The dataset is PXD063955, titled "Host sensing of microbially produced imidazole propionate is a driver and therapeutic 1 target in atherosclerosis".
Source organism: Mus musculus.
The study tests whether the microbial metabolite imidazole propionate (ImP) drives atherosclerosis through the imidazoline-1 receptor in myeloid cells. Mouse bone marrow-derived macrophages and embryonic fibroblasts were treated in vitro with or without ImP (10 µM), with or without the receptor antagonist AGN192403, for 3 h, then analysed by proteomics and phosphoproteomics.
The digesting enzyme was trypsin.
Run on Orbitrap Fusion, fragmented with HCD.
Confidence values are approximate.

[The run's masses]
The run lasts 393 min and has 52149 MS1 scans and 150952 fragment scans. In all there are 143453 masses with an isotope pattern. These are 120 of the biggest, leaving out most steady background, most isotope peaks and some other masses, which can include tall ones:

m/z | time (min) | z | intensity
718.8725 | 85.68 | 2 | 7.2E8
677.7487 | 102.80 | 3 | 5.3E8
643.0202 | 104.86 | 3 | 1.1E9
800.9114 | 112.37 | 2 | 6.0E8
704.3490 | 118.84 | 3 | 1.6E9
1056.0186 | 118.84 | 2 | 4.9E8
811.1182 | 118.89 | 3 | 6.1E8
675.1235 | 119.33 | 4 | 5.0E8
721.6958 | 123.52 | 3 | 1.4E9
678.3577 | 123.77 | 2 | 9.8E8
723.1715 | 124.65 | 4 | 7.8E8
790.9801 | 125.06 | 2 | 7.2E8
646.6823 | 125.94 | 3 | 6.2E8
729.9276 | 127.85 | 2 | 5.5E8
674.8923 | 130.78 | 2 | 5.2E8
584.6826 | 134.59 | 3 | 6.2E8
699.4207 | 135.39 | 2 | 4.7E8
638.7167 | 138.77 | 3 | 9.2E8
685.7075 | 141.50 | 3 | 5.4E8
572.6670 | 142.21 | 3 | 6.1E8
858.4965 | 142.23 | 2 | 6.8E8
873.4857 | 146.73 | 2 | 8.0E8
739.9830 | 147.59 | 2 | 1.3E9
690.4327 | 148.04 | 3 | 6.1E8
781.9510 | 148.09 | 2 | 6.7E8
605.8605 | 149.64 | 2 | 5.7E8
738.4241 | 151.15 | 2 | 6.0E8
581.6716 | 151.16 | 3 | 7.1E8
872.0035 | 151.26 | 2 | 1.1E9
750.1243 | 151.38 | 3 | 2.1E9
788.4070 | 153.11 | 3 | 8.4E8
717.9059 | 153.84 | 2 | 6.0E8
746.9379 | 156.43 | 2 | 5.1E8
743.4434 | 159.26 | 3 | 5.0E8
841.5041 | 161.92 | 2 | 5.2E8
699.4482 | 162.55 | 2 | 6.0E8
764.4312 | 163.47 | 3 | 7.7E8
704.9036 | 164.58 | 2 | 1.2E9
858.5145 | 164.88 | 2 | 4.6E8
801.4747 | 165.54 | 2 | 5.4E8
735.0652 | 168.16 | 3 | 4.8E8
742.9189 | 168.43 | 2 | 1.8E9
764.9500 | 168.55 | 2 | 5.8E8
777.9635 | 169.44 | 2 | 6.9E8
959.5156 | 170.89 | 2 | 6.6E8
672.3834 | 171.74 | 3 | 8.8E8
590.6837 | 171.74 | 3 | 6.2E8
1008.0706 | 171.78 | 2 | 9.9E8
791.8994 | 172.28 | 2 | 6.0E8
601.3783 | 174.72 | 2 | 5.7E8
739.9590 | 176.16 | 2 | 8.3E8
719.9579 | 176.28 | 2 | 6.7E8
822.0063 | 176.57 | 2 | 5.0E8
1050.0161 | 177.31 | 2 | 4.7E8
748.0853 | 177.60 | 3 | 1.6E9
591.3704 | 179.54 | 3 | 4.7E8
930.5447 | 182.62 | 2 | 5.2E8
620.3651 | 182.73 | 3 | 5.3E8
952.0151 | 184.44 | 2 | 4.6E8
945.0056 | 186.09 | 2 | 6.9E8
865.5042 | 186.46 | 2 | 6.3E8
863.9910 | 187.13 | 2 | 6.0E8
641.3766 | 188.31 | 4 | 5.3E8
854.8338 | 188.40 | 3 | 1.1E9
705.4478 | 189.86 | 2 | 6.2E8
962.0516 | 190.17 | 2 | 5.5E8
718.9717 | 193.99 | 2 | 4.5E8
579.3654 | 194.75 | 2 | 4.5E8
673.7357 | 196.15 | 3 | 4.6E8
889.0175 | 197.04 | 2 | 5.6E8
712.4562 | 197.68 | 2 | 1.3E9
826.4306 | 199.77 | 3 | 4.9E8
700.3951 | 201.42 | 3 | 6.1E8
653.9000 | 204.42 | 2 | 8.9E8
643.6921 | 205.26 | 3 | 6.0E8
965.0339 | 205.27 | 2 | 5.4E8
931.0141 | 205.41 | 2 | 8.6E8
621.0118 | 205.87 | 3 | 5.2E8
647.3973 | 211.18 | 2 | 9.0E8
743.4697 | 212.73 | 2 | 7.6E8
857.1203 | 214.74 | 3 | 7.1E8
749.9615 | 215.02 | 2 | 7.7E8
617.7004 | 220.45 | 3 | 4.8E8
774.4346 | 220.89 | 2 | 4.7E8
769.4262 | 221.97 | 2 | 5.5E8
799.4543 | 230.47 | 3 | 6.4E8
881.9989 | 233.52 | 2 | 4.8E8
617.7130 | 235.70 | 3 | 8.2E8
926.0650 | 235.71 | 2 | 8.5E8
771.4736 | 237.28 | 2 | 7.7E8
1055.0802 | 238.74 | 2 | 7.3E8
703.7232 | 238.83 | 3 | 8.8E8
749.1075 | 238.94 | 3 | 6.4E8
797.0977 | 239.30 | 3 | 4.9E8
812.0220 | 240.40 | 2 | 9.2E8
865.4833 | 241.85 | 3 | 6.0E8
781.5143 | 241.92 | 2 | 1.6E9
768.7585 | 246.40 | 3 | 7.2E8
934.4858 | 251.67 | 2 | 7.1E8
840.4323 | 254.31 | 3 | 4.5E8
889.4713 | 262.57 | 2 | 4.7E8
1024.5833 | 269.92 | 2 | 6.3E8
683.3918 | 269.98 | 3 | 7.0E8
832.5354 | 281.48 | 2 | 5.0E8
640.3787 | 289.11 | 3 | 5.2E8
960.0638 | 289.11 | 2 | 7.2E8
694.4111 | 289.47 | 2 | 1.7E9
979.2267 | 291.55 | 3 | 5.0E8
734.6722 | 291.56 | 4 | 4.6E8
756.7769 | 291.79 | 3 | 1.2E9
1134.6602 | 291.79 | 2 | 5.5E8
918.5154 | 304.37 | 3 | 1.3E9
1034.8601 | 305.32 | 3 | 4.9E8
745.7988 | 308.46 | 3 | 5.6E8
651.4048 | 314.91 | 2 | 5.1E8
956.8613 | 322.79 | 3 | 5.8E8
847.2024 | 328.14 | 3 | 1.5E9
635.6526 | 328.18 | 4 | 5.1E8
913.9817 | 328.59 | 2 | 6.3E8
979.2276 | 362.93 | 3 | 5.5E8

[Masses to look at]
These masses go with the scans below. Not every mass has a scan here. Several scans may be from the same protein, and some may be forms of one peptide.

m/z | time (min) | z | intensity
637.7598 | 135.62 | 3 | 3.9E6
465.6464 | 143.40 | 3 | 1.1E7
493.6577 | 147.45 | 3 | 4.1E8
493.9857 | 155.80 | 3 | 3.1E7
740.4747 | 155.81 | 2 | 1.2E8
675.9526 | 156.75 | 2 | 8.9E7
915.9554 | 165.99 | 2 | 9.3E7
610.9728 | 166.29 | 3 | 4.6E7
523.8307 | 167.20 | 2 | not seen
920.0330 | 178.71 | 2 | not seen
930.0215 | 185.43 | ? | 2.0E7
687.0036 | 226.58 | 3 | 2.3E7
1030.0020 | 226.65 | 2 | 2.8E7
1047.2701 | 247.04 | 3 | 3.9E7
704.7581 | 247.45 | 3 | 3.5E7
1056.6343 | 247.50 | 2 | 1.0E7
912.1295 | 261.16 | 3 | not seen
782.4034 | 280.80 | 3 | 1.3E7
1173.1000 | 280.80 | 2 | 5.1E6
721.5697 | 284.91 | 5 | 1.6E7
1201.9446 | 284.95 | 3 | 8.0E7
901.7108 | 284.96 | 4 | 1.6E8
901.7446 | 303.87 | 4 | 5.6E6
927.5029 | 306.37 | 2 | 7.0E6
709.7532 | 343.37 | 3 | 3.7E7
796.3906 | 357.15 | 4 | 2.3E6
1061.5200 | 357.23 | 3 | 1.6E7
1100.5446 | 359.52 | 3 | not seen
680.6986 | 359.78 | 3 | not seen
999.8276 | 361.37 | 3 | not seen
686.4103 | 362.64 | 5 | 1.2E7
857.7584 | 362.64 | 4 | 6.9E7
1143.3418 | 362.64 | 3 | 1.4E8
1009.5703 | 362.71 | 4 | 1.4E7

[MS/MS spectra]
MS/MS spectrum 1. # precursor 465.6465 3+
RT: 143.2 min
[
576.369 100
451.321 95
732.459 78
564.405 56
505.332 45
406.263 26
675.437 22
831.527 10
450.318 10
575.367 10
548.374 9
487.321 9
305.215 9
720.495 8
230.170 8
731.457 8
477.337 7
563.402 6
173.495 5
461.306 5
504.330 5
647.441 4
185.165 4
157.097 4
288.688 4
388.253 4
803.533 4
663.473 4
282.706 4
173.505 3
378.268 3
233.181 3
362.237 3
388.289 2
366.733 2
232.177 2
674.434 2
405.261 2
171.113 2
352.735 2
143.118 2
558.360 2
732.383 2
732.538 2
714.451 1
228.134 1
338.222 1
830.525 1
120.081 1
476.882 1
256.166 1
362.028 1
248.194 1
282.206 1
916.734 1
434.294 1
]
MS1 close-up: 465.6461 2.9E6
Marked peaks: 451.32 -> y1 +K[+304.2071] | 564.41 -> y2 +I | 282.71 -> y2++ | 663.47 -> y3 +V | 720.50 -> y4 +G | 406.26 -> b1 +[+304.2071]-T | 505.33 -> b2 +V | 576.37 -> b3 +A | 675.44 -> b4 +V | 732.46 -> b5 +G | 831.53 -> b6 +V | 434.29 -> y1-NH3 | 487.32 -> b2-H2O | 558.36 -> b3-H2O | 714.45 -> b5-H2O | 378.27 -> a1 | 477.34 -> a2 | 548.37 -> a3 | 647.44 -> a4 | 803.53 -> a6 | 143.12 -> internal VA-CO | 157.10 -> internal VG | 171.11 -> internal VA | 228.13 -> internal AVG | 256.17 -> internal VGV | 305.22 -> whole tag
Top candidate: [+304.2071]-TVAVGVIK[+304.2071]
How sure: 99%
Close rivals: -
Source protein: Elongation factor 1-alpha 1 (Eef1a1, P10126) (or a close relative)

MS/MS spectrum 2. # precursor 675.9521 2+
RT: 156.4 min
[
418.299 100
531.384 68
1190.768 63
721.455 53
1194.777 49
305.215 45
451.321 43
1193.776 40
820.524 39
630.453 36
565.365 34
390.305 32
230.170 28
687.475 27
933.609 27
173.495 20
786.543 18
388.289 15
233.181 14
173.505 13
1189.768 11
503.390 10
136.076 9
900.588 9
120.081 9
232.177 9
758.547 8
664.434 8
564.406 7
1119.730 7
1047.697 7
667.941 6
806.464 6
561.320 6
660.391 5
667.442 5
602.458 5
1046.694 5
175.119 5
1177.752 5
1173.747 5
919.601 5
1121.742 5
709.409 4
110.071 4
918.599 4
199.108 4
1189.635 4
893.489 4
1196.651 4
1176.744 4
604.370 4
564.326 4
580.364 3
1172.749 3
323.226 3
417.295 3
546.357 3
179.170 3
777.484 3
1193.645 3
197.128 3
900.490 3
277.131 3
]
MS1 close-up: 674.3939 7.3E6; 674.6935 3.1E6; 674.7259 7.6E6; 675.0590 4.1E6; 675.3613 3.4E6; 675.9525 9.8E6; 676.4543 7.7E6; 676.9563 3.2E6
Marked peaks: 451.32 -> y1 +K[+304.2071] | 565.37 -> y2 +N | 664.43 -> y3 +V | 721.46 -> y4 +G | 820.52 -> y5 +V | 933.61 -> y6 +I | 418.30 -> b1 +[+304.2071]-L | 531.38 -> b2 +I | 630.45 -> b3 +V | 687.48 -> b4 +G | 786.54 -> b5 +V | 900.59 -> b6 +N | 390.31 -> a1 | 503.39 -> a2 | 602.46 -> a3 | 758.55 -> a5 | 667.44 -> p-NH3++ | 305.22 -> whole tag | 667.94 -> p-NH3++ M+1
Top candidate: [+304.2071]-LIVGVNK[+304.2071]
How sure: 75%
Close rivals: [+304.2071]-ILVGVNK[+304.2071], 20%
The I/L forms fit the peaks equally well.
Source protein: Elongation factor 1-alpha 1 (Eef1a1, P10126) (or a close relative)

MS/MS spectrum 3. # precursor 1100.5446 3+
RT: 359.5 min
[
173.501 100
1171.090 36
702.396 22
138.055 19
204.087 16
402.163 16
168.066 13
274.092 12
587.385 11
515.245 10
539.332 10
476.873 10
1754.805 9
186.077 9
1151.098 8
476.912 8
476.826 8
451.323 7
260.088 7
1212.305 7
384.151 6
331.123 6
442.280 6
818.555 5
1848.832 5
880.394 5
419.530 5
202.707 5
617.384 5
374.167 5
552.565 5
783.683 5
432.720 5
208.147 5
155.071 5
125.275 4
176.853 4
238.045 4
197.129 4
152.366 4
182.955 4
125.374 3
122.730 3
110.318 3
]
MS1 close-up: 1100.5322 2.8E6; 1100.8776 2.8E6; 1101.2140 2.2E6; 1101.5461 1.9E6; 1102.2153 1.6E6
Marked peaks: 442.28 -> y4 | 539.33 -> y5 +P | 702.40 -> y6 +Y | 1754.81 -> y15 | 1171.09 -> y18++ +PGK[+304.2071] | 260.09 -> b3 +SGD | 331.12 -> b4 +A | 402.16 -> b5 +A | 515.25 -> b6 +I | 384.15 -> b5-H2O | 374.17 -> a5 | 587.39 -> internal PGK[+304.2071]
Top candidate: SGDAAIVDMVPGK[+304.2071]PMC[+57.0215]VESFSDYPPLGR
How sure: 90%
Close rivals: -
Source protein: Elongation factor 1-alpha 1 (Eef1a1, P10126)

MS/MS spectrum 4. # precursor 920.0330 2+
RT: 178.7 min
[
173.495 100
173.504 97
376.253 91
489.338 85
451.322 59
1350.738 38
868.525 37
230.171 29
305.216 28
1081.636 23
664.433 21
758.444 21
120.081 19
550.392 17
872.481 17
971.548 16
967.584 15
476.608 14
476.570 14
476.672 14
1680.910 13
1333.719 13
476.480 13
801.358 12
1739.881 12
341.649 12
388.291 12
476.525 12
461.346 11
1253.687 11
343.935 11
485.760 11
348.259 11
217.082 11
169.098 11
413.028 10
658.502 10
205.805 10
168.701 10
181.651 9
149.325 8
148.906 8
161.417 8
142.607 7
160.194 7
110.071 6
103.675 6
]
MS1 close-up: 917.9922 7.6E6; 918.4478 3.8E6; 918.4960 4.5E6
Marked peaks: 451.32 -> y1 +K[+304.2071] | 550.39 -> y2 +V | 664.43 -> y3 +N | 868.53 -> y5 +GF | 967.58 -> y6 +V | 1081.64 -> y7 +N | 1253.69 -> y9 +GD | 1350.74 -> y10 +P | 376.25 -> b1 +[+304.2071]-A | 489.34 -> b2 +L | 758.44 -> b5 +PGD | 872.48 -> b6 +N | 971.55 -> b7 +V | 1333.72 -> y10-NH3 | 348.26 -> a1 | 461.35 -> a2 | 120.08 -> immonium F | 305.22 -> whole tag
Top candidate: [+304.2071]-ALPGDNVGFNVK[+304.2071]
How sure: 99%
Close rivals: -
Source protein: Elongation factor 1-alpha 1 (Eef1a1, P10126) (or a close relative)

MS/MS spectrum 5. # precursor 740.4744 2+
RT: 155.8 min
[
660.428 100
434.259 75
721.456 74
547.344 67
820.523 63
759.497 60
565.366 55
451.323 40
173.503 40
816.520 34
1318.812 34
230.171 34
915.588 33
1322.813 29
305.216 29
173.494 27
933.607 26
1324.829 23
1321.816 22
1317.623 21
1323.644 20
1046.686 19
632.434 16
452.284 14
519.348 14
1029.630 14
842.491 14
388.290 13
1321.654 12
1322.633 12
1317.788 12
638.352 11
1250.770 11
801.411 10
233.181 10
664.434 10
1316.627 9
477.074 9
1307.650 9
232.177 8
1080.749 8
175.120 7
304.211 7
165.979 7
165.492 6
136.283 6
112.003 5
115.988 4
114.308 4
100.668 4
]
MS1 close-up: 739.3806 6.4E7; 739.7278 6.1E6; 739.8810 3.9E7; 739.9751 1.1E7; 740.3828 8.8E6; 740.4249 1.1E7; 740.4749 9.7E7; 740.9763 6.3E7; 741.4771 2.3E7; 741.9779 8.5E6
Marked peaks: 451.32 -> y1 +K[+304.2071] | 565.37 -> y2 +N | 664.43 -> y3 +V | 721.46 -> y4 +G | 820.52 -> y5 +V | 933.61 -> y6 +I | 1046.69 -> y7 +L | 434.26 -> b1 +[+304.2071]-Q[+0.9840] | 547.34 -> b2 +L | 660.43 -> b3 +I | 759.50 -> b4 +V | 816.52 -> b5 +G | 915.59 -> b6 +V | 1029.63 -> b7 +N | 519.35 -> a2 | 632.43 -> a3 | 305.22 -> whole tag
Top candidate: [+304.2071]-Q[+0.9840]LIVGVNK[+304.2071]
How sure: 75%
Close rivals: [+304.2071]-Q[+0.9840]ILVGVNK[+304.2071], 20%
The I/L forms fit the peaks equally well.
Source protein: Elongation factor 1-alpha 1 (Eef1a1, P10126) (or a close relative)

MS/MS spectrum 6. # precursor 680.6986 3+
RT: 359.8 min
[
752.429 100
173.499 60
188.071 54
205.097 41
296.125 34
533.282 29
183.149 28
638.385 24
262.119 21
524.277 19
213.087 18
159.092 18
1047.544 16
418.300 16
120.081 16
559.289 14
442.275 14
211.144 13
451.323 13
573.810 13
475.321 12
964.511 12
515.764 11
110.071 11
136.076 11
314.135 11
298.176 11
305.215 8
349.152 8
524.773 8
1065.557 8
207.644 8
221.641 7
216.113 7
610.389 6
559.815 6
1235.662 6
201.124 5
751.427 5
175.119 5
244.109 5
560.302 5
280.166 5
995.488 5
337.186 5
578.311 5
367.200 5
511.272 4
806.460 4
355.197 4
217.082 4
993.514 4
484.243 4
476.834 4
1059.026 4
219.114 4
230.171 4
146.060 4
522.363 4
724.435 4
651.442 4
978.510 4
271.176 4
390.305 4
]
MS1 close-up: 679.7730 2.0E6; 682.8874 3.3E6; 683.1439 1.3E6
Marked peaks: 205.10 -> y1 +W | 262.12 -> y2 +G | 349.15 -> y3 +S | 559.29 -> y5 +PI | 418.30 -> b1 +[+304.2071]-I | 475.32 -> b2 +G | 638.39 -> b3 +Y | 752.43 -> b4 +N | 964.51 -> b6 +PD | 1065.56 -> b7 +T | 1235.66 -> b9 +VA | 244.11 -> y2-H2O | 1047.54 -> b7-H2O | 390.31 -> a1 | 610.39 -> a3 | 724.44 -> a4 | 183.15 -> internal PI-CO | 201.12 -> internal TV | 211.14 -> internal PI | 213.09 -> internal PD | 217.08 -> internal DT | 219.11 -> internal AF | 280.17 -> internal PIS-H2O | 296.13 -> internal PDT-H2O | 298.18 -> internal PIS | 314.14 -> internal PDT | 355.20 -> internal PISG | 484.24 -> internal PDTVA | 120.08 -> immonium F | 136.08 -> immonium Y | 159.09 -> immonium W | 305.22 -> whole tag
Top candidate: [+304.2071]-IGYNPDTVAFVPISGW
How sure: 99%
Close rivals: -
Source protein: Elongation factor 1-alpha 1 (Eef1a1, P10126)

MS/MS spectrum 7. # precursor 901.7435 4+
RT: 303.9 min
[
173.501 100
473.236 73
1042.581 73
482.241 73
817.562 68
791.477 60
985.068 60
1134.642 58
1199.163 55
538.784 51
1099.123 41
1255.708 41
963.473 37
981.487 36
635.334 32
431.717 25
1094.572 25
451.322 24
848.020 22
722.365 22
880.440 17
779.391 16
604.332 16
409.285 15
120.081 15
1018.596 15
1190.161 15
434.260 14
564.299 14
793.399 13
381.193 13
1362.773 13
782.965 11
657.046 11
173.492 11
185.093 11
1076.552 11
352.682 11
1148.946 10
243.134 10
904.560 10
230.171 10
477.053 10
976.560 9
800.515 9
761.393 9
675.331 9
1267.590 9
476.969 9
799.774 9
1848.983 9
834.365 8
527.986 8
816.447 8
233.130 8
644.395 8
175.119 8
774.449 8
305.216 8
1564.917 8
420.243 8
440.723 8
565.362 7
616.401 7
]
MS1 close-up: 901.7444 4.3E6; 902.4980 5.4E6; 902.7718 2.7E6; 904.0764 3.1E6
Marked peaks: none made
Top candidate: unassigned

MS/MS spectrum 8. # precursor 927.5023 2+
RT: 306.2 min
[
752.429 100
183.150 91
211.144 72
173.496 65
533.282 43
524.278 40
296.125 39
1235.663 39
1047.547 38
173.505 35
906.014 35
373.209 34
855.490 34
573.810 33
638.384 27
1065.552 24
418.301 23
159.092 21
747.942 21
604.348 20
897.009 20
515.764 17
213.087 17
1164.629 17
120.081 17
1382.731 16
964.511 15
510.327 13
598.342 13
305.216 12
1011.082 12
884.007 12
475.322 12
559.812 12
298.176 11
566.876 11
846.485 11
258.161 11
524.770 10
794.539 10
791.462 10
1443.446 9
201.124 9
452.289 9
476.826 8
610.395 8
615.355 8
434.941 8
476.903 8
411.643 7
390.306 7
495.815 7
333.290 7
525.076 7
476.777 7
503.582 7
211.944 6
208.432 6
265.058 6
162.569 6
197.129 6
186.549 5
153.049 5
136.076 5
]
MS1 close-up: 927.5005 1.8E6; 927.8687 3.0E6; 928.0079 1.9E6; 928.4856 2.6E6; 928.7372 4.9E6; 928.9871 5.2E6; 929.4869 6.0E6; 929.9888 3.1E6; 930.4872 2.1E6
Against scan 6, the neutral mass is about 186.08 Da lighter. The peaks in common include scan 6's b1, b2, b3, b4, b6, b7 and b9. Moved by the same mass: scan 6's y5 to 373.21 (y4 here).
Marked peaks: 373.21 -> y4 | 418.30 -> b1 +[+304.2071]-I | 475.32 -> b2 +G | 638.38 -> b3 +Y | 752.43 -> b4 +N | 964.51 -> b6 +PD | 1065.55 -> b7 +T | 1164.63 -> b8 +V | 1235.66 -> b9 +A | 1382.73 -> b10 +F | 1047.55 -> b7-H2O | 390.31 -> a1 | 610.40 -> a3 | 298.18 -> internal PIS | 120.08 -> immonium F | 136.08 -> immonium Y | 305.22 -> whole tag
Top candidate: [+304.2071]-IGYNPDTVAFVPISG
How sure: 99%
Close rivals: -
Source protein: Elongation factor 1-alpha 1 (Eef1a1, P10126)

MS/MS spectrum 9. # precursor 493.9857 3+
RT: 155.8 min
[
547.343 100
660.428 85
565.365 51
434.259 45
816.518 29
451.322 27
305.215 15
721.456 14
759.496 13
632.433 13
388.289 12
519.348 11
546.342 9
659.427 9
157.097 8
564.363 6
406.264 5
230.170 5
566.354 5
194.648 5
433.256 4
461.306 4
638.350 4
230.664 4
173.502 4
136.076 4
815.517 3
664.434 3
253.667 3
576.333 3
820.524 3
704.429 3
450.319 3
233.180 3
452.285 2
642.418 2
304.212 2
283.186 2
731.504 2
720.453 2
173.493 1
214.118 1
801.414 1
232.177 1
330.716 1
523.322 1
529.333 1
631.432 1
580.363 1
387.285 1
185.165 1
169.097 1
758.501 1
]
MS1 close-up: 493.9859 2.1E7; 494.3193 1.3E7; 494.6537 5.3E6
Marked peaks: 451.32 -> y1 +K[+304.2071] | 565.37 -> y2 +N | 283.19 -> y2++ | 664.43 -> y3 +V | 721.46 -> y4 +G | 820.52 -> y5 +V | 434.26 -> b1 +[+304.2071]-Q[+0.9840] | 547.34 -> b2 +L | 660.43 -> b3 +I | 759.50 -> b4 +V | 816.52 -> b5 +G | 704.43 -> y4-NH3 | 529.33 -> b2-H2O | 642.42 -> b3-H2O | 406.26 -> a1 | 519.35 -> a2 | 632.43 -> a3 | 731.50 -> a4 | 157.10 -> internal VG | 214.12 -> internal VN | 305.22 -> whole tag
Top candidate: [+304.2071]-Q[+0.9840]LIVGVNK[+304.2071]
How sure: 75%
Close rivals: [+304.2071]-Q[+0.9840]ILVGVNK[+304.2071], 20%
The I/L forms fit the peaks equally well.
Source protein: Elongation factor 1-alpha 1 (Eef1a1, P10126) (or a close relative)

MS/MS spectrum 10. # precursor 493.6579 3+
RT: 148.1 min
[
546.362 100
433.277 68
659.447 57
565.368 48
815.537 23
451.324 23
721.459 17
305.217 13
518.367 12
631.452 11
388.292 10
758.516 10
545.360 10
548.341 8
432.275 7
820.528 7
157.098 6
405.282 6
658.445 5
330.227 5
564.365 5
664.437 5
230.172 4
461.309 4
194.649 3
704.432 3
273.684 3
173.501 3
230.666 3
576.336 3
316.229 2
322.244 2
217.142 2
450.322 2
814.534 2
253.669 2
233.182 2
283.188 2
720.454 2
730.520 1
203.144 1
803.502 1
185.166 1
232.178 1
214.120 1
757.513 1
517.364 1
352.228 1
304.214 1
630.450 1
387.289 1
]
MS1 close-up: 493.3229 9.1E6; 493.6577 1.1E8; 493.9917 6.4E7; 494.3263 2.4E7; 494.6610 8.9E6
Marked peaks: 451.32 -> y1 +K[+304.2071] | 565.37 -> y2 +N | 283.19 -> y2++ | 664.44 -> y3 +V | 721.46 -> y4 +G | 820.53 -> y5 +V | 433.28 -> b1 +[+304.2071]-Q | 546.36 -> b2 +L | 659.45 -> b3 +I | 758.52 -> b4 +V | 815.54 -> b5 +G | 548.34 -> y2-NH3 | 704.43 -> y4-NH3 | 803.50 -> y5-NH3 | 405.28 -> a1 | 518.37 -> a2 | 631.45 -> a3 | 730.52 -> a4 | 157.10 -> internal VG | 214.12 -> internal VN | 305.22 -> whole tag
Top candidate: [+304.2071]-QLIVGVNK[+304.2071]
How sure: 98%
Close rivals: -
Source protein: Elongation factor 1-alpha 1 (Eef1a1, P10126) (or a close relative)

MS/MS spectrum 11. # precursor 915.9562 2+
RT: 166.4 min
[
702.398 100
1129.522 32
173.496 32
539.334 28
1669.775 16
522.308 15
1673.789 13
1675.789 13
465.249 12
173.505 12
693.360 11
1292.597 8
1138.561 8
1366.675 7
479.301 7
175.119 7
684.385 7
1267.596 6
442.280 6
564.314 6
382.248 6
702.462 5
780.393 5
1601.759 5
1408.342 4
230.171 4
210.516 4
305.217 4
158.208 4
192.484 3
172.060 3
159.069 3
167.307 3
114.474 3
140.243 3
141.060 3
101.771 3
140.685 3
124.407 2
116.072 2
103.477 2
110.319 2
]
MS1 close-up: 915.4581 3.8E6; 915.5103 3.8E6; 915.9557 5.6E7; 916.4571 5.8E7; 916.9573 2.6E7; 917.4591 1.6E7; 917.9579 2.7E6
Against scan 3, the neutral mass is about 1468.71 Da lighter. The peaks in common include scan 3's y4, y5 and y6.
Marked peaks: 175.12 -> y1 +R | 442.28 -> y4 +PLG | 539.33 -> y5 +P | 702.40 -> y6 +Y | 1138.56 -> y10 | 1267.60 -> y11 +E | 1366.68 -> y12 +V | 465.25 -> b1 +[+304.2071]-C[+57.0215] | 564.31 -> b2 +V | 693.36 -> b3 +E | 780.39 -> b4 +S | 1129.52 -> b7 +FSD | 1292.60 -> b8 +Y | 522.31 -> y5-NH3 | 305.22 -> whole tag
Top candidate: [+304.2071]-C[+57.0215]VESFSDYPPLGR
How sure: 99%
Close rivals: -
Source protein: Elongation factor 1-alpha 1 (Eef1a1, P10126)

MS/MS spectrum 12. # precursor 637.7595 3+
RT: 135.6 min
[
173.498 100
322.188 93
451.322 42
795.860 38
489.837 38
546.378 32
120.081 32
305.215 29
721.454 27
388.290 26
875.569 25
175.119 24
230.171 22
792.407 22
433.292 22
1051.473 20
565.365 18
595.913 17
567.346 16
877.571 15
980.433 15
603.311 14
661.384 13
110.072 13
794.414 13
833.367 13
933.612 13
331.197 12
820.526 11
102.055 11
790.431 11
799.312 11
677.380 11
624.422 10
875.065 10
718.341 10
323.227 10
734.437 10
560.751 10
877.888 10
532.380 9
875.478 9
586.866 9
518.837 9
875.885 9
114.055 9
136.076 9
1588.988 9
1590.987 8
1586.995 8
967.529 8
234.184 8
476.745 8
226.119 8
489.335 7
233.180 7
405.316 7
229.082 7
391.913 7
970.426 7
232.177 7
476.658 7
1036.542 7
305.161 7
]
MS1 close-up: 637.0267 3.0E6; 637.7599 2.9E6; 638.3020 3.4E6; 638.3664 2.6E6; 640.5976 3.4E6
Against scan 10, this peptide measures about 432.30 Da heavier. Shared peaks include scan 10's y1, y2, y4 and y5.
Marked peaks: 451.32 -> y1 +K[+304.2071] | 565.37 -> y2 +N | 721.45 -> y4 +GV | 820.53 -> y5 +V | 933.61 -> y6 +I | 433.29 -> b2++ +[+304.2071]-K[+304.2071]Q | 489.84 -> b3++ +L | 546.38 -> b4++ +I | 595.91 -> b5++ +V | 624.42 -> b6++ +G | 305.22 -> whole tag
Top candidate: [+304.2071]-K[+304.2071]QLIVGVNK[+304.2071]
How sure: 99%
Close rivals: -
Source protein: Elongation factor 1-alpha 1 (Eef1a1, P10126) (or a close relative)

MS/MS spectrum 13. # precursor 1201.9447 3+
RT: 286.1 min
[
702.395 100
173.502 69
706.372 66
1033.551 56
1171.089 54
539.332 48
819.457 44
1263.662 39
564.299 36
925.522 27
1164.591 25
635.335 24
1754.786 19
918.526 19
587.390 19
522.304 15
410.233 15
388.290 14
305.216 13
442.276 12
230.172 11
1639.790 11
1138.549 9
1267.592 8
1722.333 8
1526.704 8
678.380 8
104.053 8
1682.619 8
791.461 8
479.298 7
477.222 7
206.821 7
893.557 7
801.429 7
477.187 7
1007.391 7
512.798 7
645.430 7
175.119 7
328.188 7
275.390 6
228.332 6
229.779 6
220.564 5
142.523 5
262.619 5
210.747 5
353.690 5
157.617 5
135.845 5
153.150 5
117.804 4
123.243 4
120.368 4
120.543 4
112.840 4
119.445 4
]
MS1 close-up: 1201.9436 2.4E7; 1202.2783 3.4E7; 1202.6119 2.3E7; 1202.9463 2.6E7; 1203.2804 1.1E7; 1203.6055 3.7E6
Relative to scan 3, this peptide measures about 304.20 Da heavier. Recurring here: that scan's y4, y5, y6, y15 and y18++. Shifted by that mass: scan 3's b3 to 564.30, b4 to 635.34, b5 to 706.37, b6 to 819.46.
Marked peaks: 175.12 -> y1 +R | 442.28 -> y4 +PLG | 539.33 -> y5 +P | 702.40 -> y6 +Y | 1138.55 -> y10 | 1267.59 -> y11 +E | 1526.70 -> y13 +C[+57.0215]V | 1754.79 -> y15 +PM | 1171.09 -> y18++ +PGK[+304.2071] | 564.30 -> b3 +[+304.2071]-SGD | 635.34 -> b4 +A | 706.37 -> b5 +A | 819.46 -> b6 +I | 918.53 -> b7 +V | 1033.55 -> b8 +D | 1164.59 -> b9 +M | 1263.66 -> b10 +V | 925.52 -> b13++ +PGK[+304.2071] | 522.30 -> y5-NH3 | 678.38 -> a5 | 791.46 -> a6 | 328.19 -> internal IVD | 104.05 -> immonium M | 305.22 -> whole tag
Top candidate: [+304.2071]-SGDAAIVDMVPGK[+304.2071]PMC[+57.0215]VESFSDYPPLGR
How sure: 99%
Close rivals: -
Source protein: Elongation factor 1-alpha 1 (Eef1a1, P10126)

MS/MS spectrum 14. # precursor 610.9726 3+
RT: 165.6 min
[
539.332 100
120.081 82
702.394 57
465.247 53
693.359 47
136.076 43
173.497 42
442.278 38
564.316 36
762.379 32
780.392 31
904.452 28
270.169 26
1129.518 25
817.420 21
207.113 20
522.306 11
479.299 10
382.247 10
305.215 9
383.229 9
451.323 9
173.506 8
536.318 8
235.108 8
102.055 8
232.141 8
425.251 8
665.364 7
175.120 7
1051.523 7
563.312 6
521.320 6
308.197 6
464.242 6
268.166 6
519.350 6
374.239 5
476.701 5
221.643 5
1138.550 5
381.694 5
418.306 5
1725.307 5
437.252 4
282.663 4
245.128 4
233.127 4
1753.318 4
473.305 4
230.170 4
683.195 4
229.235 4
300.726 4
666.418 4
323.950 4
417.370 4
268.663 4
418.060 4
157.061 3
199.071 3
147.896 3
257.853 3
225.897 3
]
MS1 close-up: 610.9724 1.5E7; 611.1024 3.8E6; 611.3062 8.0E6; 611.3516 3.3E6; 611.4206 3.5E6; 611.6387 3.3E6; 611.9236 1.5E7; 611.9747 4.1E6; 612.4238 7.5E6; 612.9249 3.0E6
The same neutral mass as scan 11, at another charge. Recurring here: that scan's b3, b4, b7, y1, y4, y5, y6 and y10.
Marked peaks: 175.12 -> y1 +R | 232.14 -> y2 +G | 442.28 -> y4 +PL | 221.64 -> y4++ | 539.33 -> y5 +P | 270.17 -> y5++ | 702.39 -> y6 +Y | 817.42 -> y7 +D | 904.45 -> y8 +S | 1051.52 -> y9 +F | 1138.55 -> y10 +S | 465.25 -> b1 +[+304.2071]-C[+57.0215] | 564.32 -> b2 +V | 693.36 -> b3 +E | 780.39 -> b4 +S | 1129.52 -> b7 +FSD | 425.25 -> y4-NH3 | 522.31 -> y5-NH3 | 762.38 -> b4-H2O | 437.25 -> a1 | 536.32 -> a2 | 665.36 -> a3 | 207.11 -> internal SF-CO | 235.11 -> internal SF | 268.17 -> internal PLG | 308.20 -> internal PPL | 102.06 -> immonium E | 120.08 -> immonium F | 136.08 -> immonium Y | 305.22 -> whole tag
Top candidate: [+304.2071]-C[+57.0215]VESFSDYPPLGR
How sure: 99%
Close rivals: -
Source protein: Elongation factor 1-alpha 1 (Eef1a1, P10126)

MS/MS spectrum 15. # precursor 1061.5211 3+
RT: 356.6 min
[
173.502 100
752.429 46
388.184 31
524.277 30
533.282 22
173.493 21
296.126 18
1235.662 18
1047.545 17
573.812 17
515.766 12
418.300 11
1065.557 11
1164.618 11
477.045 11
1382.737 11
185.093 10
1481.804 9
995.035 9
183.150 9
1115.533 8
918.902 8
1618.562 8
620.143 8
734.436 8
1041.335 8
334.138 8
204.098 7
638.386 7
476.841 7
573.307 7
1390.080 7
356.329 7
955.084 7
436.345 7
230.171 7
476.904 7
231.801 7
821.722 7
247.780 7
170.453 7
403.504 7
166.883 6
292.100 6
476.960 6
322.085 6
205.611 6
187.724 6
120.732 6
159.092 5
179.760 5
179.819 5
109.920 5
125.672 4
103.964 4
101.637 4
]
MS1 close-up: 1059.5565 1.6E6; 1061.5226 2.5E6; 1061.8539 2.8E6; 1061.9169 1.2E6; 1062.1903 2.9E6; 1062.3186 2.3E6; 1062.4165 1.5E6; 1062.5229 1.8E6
Relative to scan 6, the neutral mass is about 1142.47 Da heavier. The peaks in common include scan 6's b1, b3, b4, b7 and b9.
Marked peaks: 204.10 -> y2 +AN | 388.18 -> y4 +PS | 418.30 -> b1 +[+304.2071]-I | 638.39 -> b3 +GY | 752.43 -> b4 +N | 1065.56 -> b7 +PDT | 1164.62 -> b8 +V | 1235.66 -> b9 +A | 1382.74 -> b10 +F | 1481.80 -> b11 +V | 1047.55 -> b7-H2O | 159.09 -> immonium W
Top candidate: [+304.2071]-IGYNPDTVAFVPISGWNGDNMLEPSAN
How sure: 90%
Close rivals: -
Source protein: Elongation factor 1-alpha 1 (Eef1a1, P10126)

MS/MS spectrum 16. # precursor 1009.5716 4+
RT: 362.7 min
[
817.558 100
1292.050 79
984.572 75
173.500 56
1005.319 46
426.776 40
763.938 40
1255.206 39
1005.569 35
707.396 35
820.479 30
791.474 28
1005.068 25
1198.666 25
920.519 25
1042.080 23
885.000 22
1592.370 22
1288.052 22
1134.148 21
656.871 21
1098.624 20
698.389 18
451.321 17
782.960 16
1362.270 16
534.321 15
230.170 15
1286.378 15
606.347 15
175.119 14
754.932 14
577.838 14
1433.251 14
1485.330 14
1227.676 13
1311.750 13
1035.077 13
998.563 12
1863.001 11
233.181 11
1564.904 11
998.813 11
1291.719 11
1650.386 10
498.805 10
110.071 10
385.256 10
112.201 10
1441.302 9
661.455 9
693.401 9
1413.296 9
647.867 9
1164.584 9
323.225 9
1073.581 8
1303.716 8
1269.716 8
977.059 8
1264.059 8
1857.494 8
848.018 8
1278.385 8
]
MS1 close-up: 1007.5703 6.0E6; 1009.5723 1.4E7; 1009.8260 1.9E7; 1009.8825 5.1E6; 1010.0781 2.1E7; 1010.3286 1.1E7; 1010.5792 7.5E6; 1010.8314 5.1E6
Marked peaks: 175.12 -> y1 +R | 385.26 -> y3 +PL | 817.56 -> y4 +K[+304.2071] | 791.47 -> y11++ | 848.02 -> y12++ +L | 984.57 -> y14++ +C[+57.0215]I | 1042.08 -> y15++ +D | 1098.62 -> y16++ +L | 1134.15 -> y17++ +A | 1198.67 -> y18++ +E | 1255.21 -> y19++ +L | 1311.75 -> y20++ +L | 1362.27 -> y21++ +T | 1441.30 -> y23++ +GT | 1592.37 -> y27++ | 426.78 -> b2++ +[+304.2071]-K[+304.2071]D | 498.81 -> b4++ +GS | 534.32 -> b5++ +A | 577.84 -> b6++ +S | 606.35 -> b7++ +G | 656.87 -> b8++ +T | 707.40 -> b9++ +T | 763.94 -> b10++ +L | 820.48 -> b11++ +L | 885.00 -> b12++ +E | 920.52 -> b13++ +A | 977.06 -> b14++ +L | 1227.68 -> b18++ | 1073.58 -> b25+++ | 1564.90 -> y11-NH3 | 782.96 -> y11-NH3++ | 647.87 -> b8-H2O++ | 698.39 -> b9-H2O++ | 754.93 -> b10-H2O++ | 1005.07 -> p-H2O++++ | 1005.32 -> p-NH3++++ | 1005.57 -> p-NH3++++ M+1
Top candidate: [+304.2071]-K[+304.2071]DGSASGTTLLEALDC[+57.0215]ILPPTRPTDK[+304.2071]PLR
How sure: 99%
Close rivals: -
Source protein: Elongation factor 1-alpha 1 (Eef1a1, P10126)

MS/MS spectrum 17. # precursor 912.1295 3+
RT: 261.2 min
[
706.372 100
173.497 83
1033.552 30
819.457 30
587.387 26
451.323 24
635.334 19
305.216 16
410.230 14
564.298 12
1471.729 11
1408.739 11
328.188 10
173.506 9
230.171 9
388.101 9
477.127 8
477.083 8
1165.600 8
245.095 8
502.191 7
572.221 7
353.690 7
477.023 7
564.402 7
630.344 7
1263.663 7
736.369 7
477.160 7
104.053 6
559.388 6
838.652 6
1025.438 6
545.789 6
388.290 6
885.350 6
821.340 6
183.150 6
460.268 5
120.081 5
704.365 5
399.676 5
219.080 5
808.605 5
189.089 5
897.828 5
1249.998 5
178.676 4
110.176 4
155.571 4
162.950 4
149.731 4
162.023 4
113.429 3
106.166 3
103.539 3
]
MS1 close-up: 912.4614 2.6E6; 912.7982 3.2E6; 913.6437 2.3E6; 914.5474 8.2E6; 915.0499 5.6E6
Relative to scan 13, the neutral mass is about 869.45 Da lighter. The peaks in common include that scan's b3, b4, b5, b6, b8 and b10. Shifted by that mass, divided by the ion's charge: that scan's y15 to 885.35 (y7 here), y18++ to 736.37 (y10++ here).
Marked peaks: 885.35 -> y7 | 1471.73 -> y10 +PGK[+304.2071] | 736.37 -> y10++ | 564.30 -> b3 +[+304.2071]-SGD | 635.33 -> b4 +A | 706.37 -> b5 +A | 819.46 -> b6 +I | 1033.55 -> b8 +VD | 1263.66 -> b10 +MV | 704.37 -> y10-CH4SO++ | 328.19 -> internal IVD | 587.39 -> internal PGK[+304.2071] | 104.05 -> immonium M | 120.08 -> immonium F | 305.22 -> whole tag
Top candidate: [+304.2071]-SGDAAIVDMVPGK[+304.2071]PM[+15.9949]C[+57.0215]VESF
How sure: 75%
Close rivals: [+304.2071]-SGDAAIVDMVP[+15.9949]GK[+304.2071]PMC[+57.0215]VESF, 5%; [+304.2071]-SGDAAIVDMVPGK[+304.2071]P[+15.9949]MC[+57.0215]VESF, 5%
Positional isomers that this scan does not fully resolve.
Source protein: Elongation factor 1-alpha 1 (Eef1a1, P10126)

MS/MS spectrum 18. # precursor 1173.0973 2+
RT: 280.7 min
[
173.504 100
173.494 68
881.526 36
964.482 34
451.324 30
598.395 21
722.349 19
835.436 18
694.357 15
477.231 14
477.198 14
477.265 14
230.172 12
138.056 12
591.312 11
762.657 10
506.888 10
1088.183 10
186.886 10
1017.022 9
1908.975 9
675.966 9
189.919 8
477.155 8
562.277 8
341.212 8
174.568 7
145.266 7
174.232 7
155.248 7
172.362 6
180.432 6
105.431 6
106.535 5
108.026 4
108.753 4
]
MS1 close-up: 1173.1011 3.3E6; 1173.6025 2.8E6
Marked peaks: 451.32 -> y1 +K[+304.2071] | 598.40 -> y2 +F | 881.53 -> y4 +PW | 477.27 -> b2 +[+304.2071]-GD | 591.31 -> b3 +N | 722.35 -> b4 +M | 835.44 -> b5 +L | 964.48 -> b6 +E | 694.36 -> a4
Top candidate: [+304.2071]-GDNMLEPSANMPWFK[+304.2071]
How sure: 99%
Close rivals: -
Source protein: Elongation factor 1-alpha 1 (Eef1a1, P10126)

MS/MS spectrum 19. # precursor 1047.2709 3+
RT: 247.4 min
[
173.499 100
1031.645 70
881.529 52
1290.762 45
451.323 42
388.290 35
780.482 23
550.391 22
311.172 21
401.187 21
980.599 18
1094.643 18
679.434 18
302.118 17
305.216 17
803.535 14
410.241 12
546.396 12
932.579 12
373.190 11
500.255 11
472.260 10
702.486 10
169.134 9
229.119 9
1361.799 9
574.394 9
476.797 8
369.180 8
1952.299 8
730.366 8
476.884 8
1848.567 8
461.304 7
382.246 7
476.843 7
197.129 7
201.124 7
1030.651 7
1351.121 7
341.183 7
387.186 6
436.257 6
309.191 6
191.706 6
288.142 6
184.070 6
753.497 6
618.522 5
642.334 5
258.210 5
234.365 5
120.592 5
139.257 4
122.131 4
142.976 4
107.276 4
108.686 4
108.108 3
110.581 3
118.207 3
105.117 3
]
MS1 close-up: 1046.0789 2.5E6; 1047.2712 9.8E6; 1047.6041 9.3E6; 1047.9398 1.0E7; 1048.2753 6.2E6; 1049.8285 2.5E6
Marked peaks: 451.32 -> y1 +K[+304.2071] | 550.39 -> y2 +V | 679.43 -> y3 +E | 780.48 -> y4 +T | 881.53 -> y5 +T | 980.60 -> y6 +V | 1094.64 -> y7 +N | 1290.76 -> y9 +PV | 1361.80 -> y10 +A | 229.12 -> b2 +VE | 387.19 -> b4 +TG | 1031.65 -> b7 +VLK[+304.2071] | 369.18 -> b4-H2O | 201.12 -> a2 | 169.13 -> internal PV-CO | 197.13 -> internal PV | 302.12 -> internal PGM[+15.9949] | 311.17 -> internal PVN | 401.19 -> internal PGM[+15.9949]V | 410.24 -> internal PVNV | 500.26 -> internal PGM[+15.9949]VV | 546.40 -> internal LK[+304.2071] | 702.49 -> internal GVLK[+304.2071] | 305.22 -> whole tag
Top candidate: VETGVLK[+304.2071]PGM[+15.9949]VVTFAPVNVTTEVK[+304.2071]
How sure: 60%
Close rivals: VETGVLK[+304.2071]P[+15.9949]GMVVTFAPVNVTTEVK[+304.2071], 35%
Positional isomers that this scan does not fully resolve.
Source protein: Elongation factor 1-alpha 1 (Eef1a1, P10126)

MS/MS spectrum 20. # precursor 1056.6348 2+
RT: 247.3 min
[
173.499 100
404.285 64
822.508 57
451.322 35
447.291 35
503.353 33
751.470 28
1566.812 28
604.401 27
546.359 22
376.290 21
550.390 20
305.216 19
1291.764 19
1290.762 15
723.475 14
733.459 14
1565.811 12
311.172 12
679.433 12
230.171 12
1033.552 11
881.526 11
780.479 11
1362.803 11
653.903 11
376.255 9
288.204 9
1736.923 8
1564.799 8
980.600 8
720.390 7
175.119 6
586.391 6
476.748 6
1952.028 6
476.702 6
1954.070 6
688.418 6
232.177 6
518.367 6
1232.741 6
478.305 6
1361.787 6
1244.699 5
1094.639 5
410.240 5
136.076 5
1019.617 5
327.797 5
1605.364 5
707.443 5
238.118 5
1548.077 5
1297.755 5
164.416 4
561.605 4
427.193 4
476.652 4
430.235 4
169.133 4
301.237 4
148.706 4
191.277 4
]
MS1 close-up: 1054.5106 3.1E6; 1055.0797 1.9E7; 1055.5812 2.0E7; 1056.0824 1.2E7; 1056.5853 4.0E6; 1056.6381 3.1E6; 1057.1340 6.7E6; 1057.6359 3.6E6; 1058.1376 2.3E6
Marked peaks: 451.32 -> y1 +K[+304.2071] | 550.39 -> y2 +V | 679.43 -> y3 +E | 780.48 -> y4 +T | 881.53 -> y5 +T | 980.60 -> y6 +V | 1094.64 -> y7 +N | 1290.76 -> y9 +PV | 404.29 -> b1 +[+304.2071]-V | 503.35 -> b2 +V | 604.40 -> b3 +T | 751.47 -> b4 +F | 822.51 -> b5 +A | 586.39 -> b3-H2O | 733.46 -> b4-H2O | 376.29 -> a1 | 723.48 -> a4 | 311.17 -> internal PVN | 410.24 -> internal PVNV | 305.22 -> whole tag | 1291.76 -> y9 M+1
Top candidate: [+304.2071]-VVTFAPVNVTTEVK[+304.2071]
How sure: 99%
Close rivals: -
Source protein: Elongation factor 1-alpha 1 (Eef1a1, P10126)

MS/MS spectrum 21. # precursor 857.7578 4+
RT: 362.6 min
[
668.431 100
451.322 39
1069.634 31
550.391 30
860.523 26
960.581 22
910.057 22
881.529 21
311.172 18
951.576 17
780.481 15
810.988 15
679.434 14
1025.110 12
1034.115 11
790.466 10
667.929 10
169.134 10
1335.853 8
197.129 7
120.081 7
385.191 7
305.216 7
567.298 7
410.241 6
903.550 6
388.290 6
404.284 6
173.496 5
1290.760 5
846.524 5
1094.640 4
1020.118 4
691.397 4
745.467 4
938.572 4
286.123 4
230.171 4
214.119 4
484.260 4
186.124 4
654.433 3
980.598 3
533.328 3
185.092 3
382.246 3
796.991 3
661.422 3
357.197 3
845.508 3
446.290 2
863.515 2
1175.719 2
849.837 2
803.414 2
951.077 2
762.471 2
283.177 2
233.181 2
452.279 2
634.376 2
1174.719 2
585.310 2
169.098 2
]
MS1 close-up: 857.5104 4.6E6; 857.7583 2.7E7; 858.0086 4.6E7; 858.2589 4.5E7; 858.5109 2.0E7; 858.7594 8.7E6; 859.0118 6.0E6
Relative to scan 20, the neutral mass is about 1315.75 Da heavier. Recurring here: scan 20's y1, y2, y3, y4, y5, y6, y7 and y9.
Marked peaks: 451.32 -> y1 +K[+304.2071] | 550.39 -> y2 +V | 679.43 -> y3 +E | 780.48 -> y4 +T | 881.53 -> y5 +T | 980.60 -> y6 +V | 1094.64 -> y7 +N | 1290.76 -> y9 +PV | 404.28 -> b1 +[+304.2071]-V | 533.33 -> b2 +E | 634.38 -> b3 +T | 691.40 -> b4 +G | 790.47 -> b5 +V | 903.55 -> b6 +L | 1335.85 -> b7 +K[+304.2071] | 668.43 -> b7++ | 745.47 -> b9++ +PG | 810.99 -> b10++ +M | 860.52 -> b11++ +V | 910.06 -> b12++ +V | 960.58 -> b13++ +T | 1034.12 -> b14++ +F | 1069.63 -> b15++ +A | 661.42 -> y3-H2O | 762.47 -> y4-H2O | 863.52 -> y5-H2O | 951.58 -> b13-H2O++ | 1025.11 -> b14-H2O++ | 169.10 -> internal AP | 169.13 -> internal PV-CO | 186.12 -> internal VN-CO | 197.13 -> internal PV | 214.12 -> internal VN | 286.12 -> internal PGM | 311.17 -> internal PVN | 385.19 -> internal PGMV | 410.24 -> internal PVNV | 484.26 -> internal PGMVV | 585.31 -> internal PGMVVT | 120.08 -> immonium F | 305.22 -> whole tag
Top candidate: [+304.2071]-VETGVLK[+304.2071]PGMVVTFAPVNVTTEVK[+304.2071]
How sure: 99%
Close rivals: -
Source protein: Elongation factor 1-alpha 1 (Eef1a1, P10126)

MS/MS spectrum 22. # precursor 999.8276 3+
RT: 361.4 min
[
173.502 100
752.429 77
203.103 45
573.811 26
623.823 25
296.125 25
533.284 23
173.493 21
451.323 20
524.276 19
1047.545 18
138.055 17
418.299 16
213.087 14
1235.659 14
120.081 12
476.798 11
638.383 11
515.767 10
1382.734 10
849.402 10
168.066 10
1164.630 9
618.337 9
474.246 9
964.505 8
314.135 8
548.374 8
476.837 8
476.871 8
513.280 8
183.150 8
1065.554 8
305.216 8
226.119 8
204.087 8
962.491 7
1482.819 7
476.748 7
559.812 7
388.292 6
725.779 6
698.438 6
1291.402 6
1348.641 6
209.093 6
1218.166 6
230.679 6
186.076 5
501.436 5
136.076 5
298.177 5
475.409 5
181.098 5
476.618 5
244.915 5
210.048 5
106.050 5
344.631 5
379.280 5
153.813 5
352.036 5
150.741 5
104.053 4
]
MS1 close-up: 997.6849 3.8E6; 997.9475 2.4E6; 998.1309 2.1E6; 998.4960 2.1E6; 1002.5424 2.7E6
Compared with scan 15, this peptide measures about 185.08 Da lighter. The peaks in common include that scan's b1, b3, b4, b7, b8, b9 and b10. Shifted by that mass: that scan's y4 to 203.10 (y2 here).
Marked peaks: 106.05 -> y1 +S | 203.10 -> y2 +P | 418.30 -> b1 +[+304.2071]-I | 638.38 -> b3 +GY | 752.43 -> b4 +N | 964.51 -> b6 +PD | 1065.55 -> b7 +T | 1164.63 -> b8 +V | 1235.66 -> b9 +A | 1382.73 -> b10 +F | 314.14 -> y3-H2O | 1047.55 -> b7-H2O | 298.18 -> internal PIS | 104.05 -> immonium M | 120.08 -> immonium F | 136.08 -> immonium Y | 305.22 -> whole tag
Top candidate: [+304.2071]-IGYNPDTVAFVPISGWNGDNMLEPS
How sure: 90%
Close rivals: -
Source protein: Elongation factor 1-alpha 1 (Eef1a1, P10126)

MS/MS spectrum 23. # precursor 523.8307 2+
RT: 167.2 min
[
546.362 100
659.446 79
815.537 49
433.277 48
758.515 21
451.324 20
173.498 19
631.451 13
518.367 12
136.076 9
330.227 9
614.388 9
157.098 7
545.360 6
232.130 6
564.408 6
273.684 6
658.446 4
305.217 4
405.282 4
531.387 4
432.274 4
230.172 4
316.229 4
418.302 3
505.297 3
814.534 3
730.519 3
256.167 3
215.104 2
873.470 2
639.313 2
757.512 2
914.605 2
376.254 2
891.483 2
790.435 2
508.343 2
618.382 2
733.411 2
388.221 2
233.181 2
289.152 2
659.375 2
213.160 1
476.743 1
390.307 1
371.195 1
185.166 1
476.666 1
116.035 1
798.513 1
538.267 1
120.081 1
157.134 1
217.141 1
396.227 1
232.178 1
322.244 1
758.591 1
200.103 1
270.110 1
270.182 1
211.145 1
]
Relative to scan 10, the neutral mass is about 432.31 Da lighter. The peaks in common include that scan's b1, b2, b3, b4 and b5. Shifted by that mass: that scan's y3 to 232.13 (y2 here), y4 to 289.15 (y3 here), y5 to 388.22 (y4 here).
Marked peaks: 232.13 -> y2 +VN | 289.15 -> y3 +G | 388.22 -> y4 +V | 614.39 -> y6 +LI | 433.28 -> b1 +[+304.2071]-Q | 546.36 -> b2 +L | 659.45 -> b3 +I | 758.52 -> b4 +V | 815.54 -> b5 +G | 914.61 -> b6 +V | 116.04 -> y1-NH3 | 215.10 -> y2-NH3 | 371.20 -> y4-NH3 | 798.51 -> b5-NH3 | 405.28 -> a1 | 518.37 -> a2 | 631.45 -> a3 | 730.52 -> a4 | 157.10 -> internal VG | 185.17 -> internal IV-CO | 213.16 -> internal IV | 256.17 -> internal VGV | 270.18 -> internal IVG | 305.22 -> whole tag
Top candidate: [+304.2071]-QLIVGVN
How sure: 75%
Close rivals: [+304.2071]-QILVGVN, 20%
The I/L forms fit the peaks equally well.
Source protein: Elongation factor 1-alpha 1 (Eef1a1, P10126) (or a close relative)

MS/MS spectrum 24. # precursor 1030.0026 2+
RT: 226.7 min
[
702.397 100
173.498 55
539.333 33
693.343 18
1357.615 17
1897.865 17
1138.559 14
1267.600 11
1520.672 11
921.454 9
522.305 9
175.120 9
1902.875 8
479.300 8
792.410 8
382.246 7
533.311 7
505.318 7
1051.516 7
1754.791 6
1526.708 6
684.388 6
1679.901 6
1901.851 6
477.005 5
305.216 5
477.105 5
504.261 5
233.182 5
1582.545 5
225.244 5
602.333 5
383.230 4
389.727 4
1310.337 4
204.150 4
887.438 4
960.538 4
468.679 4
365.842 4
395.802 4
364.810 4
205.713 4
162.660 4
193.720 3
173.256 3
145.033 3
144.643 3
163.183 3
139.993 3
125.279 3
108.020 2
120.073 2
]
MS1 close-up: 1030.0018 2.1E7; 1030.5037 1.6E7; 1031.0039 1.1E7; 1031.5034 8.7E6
Relative to scan 11, the neutral mass is about 228.09 Da heavier. The peaks in common include scan 11's y1, y5, y6, y10 and y11. Moved by the same mass: that scan's b1 to 693.34 (b3 here), b2 to 792.41 (b4 here), b3 to 921.45 (b5 here), b7 to 1357.62 (b9 here), b8 to 1520.67 (b10 here).
Marked peaks: 175.12 -> y1 +R | 539.33 -> y5 | 702.40 -> y6 +Y | 1138.56 -> y10 | 1267.60 -> y11 +E | 1526.71 -> y13 +C[+57.0215]V | 533.31 -> b2 +[+304.2071]-PM | 693.34 -> b3 +C[+57.0215] | 792.41 -> b4 +V | 921.45 -> b5 +E | 1357.62 -> b9 | 1520.67 -> b10 +Y | 522.31 -> y5-NH3 | 887.44 -> y8-NH3 | 505.32 -> a2 | 305.22 -> whole tag
Top candidate: [+304.2071]-PMC[+57.0215]VESFSDYPPLGR
How sure: 99%
Close rivals: -
Source protein: Elongation factor 1-alpha 1 (Eef1a1, P10126)

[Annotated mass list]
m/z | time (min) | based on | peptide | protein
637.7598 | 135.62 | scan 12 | [+304.2071]-K[+304.2071]QLIVGVNK[+304.2071] | Eef1a1 (or a close relative)
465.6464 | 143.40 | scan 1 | [+304.2071]-TVAVGVIK[+304.2071] | Eef1a1 (or a close relative)
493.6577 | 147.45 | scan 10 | [+304.2071]-QLIVGVNK[+304.2071] | Eef1a1 (or a close relative)
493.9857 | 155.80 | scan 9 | [+304.2071]-Q[+0.9840]LIVGVNK[+304.2071] (I or L uncertain) | Eef1a1 (or a close relative)
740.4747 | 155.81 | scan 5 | [+304.2071]-Q[+0.9840]LIVGVNK[+304.2071] (I or L uncertain) | Eef1a1 (or a close relative)
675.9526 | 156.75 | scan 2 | [+304.2071]-LIVGVNK[+304.2071] (I or L uncertain) | Eef1a1 (or a close relative)
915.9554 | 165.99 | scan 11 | [+304.2071]-C[+57.0215]VESFSDYPPLGR | Eef1a1
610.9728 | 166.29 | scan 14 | [+304.2071]-C[+57.0215]VESFSDYPPLGR | Eef1a1
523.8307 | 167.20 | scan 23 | [+304.2071]-QLIVGVN (I or L uncertain) | Eef1a1 (or a close relative)
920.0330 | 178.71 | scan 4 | [+304.2071]-ALPGDNVGFNVK[+304.2071] | Eef1a1 (or a close relative)
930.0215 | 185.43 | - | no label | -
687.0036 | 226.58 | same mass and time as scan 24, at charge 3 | [+304.2071]-PMC[+57.0215]VESFSDYPPLGR | Eef1a1
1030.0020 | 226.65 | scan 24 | [+304.2071]-PMC[+57.0215]VESFSDYPPLGR | Eef1a1
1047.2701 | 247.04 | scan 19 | VETGVLK[+304.2071]PGM[+15.9949]VVTFAPVNVTTEVK[+304.2071] (site uncertain) | Eef1a1
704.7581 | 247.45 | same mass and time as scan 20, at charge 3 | [+304.2071]-VVTFAPVNVTTEVK[+304.2071] | Eef1a1
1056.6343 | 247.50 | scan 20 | [+304.2071]-VVTFAPVNVTTEVK[+304.2071] | Eef1a1
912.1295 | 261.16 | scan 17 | [+304.2071]-SGDAAIVDMVPGK[+304.2071]PM[+15.9949]C[+57.0215]VESF (site uncertain) | Eef1a1
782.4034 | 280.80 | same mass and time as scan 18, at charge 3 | [+304.2071]-GDNMLEPSANMPWFK[+304.2071] | Eef1a1
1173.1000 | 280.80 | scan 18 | [+304.2071]-GDNMLEPSANMPWFK[+304.2071] | Eef1a1
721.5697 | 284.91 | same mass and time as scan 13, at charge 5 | [+304.2071]-SGDAAIVDMVPGK[+304.2071]PMC[+57.0215]VESFSDYPPLGR | Eef1a1
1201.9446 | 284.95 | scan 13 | [+304.2071]-SGDAAIVDMVPGK[+304.2071]PMC[+57.0215]VESFSDYPPLGR | Eef1a1
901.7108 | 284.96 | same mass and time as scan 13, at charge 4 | [+304.2071]-SGDAAIVDMVPGK[+304.2071]PMC[+57.0215]VESFSDYPPLGR | Eef1a1
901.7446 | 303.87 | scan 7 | no label | -
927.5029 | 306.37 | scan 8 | [+304.2071]-IGYNPDTVAFVPISG | Eef1a1
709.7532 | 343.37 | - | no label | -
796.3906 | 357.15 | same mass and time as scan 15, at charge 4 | [+304.2071]-IGYNPDTVAFVPISGWNGDNMLEPSAN | Eef1a1
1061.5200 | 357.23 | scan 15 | [+304.2071]-IGYNPDTVAFVPISGWNGDNMLEPSAN | Eef1a1
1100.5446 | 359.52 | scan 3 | SGDAAIVDMVPGK[+304.2071]PMC[+57.0215]VESFSDYPPLGR | Eef1a1
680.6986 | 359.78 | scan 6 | [+304.2071]-IGYNPDTVAFVPISGW | Eef1a1
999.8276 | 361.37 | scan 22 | [+304.2071]-IGYNPDTVAFVPISGWNGDNMLEPS | Eef1a1
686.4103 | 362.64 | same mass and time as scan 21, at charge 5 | [+304.2071]-VETGVLK[+304.2071]PGMVVTFAPVNVTTEVK[+304.2071] | Eef1a1
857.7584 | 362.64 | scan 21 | [+304.2071]-VETGVLK[+304.2071]PGMVVTFAPVNVTTEVK[+304.2071] | Eef1a1
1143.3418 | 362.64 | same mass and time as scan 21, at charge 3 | [+304.2071]-VETGVLK[+304.2071]PGMVVTFAPVNVTTEVK[+304.2071] | Eef1a1
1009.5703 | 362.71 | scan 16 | [+304.2071]-K[+304.2071]DGSASGTTLLEALDC[+57.0215]ILPPTRPTDK[+304.2071]PLR | Eef1a1

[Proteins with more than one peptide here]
- Scans 1, 2, 3, 4, 5, 6, 8, 9, 10, 11, 12, 13, 14, 15, 16, 17, 18, 19, 20, 21, 22, 23 and 24: 18 peptides of Elongation factor 1-alpha 1 (Eef1a1, P10126). These scans cover residues 146-154, 181-212, 219-247, 267-290, 302-313, 396-423 and 432-439 of its 462 residues. 6 of the peptides could also come from a close relative.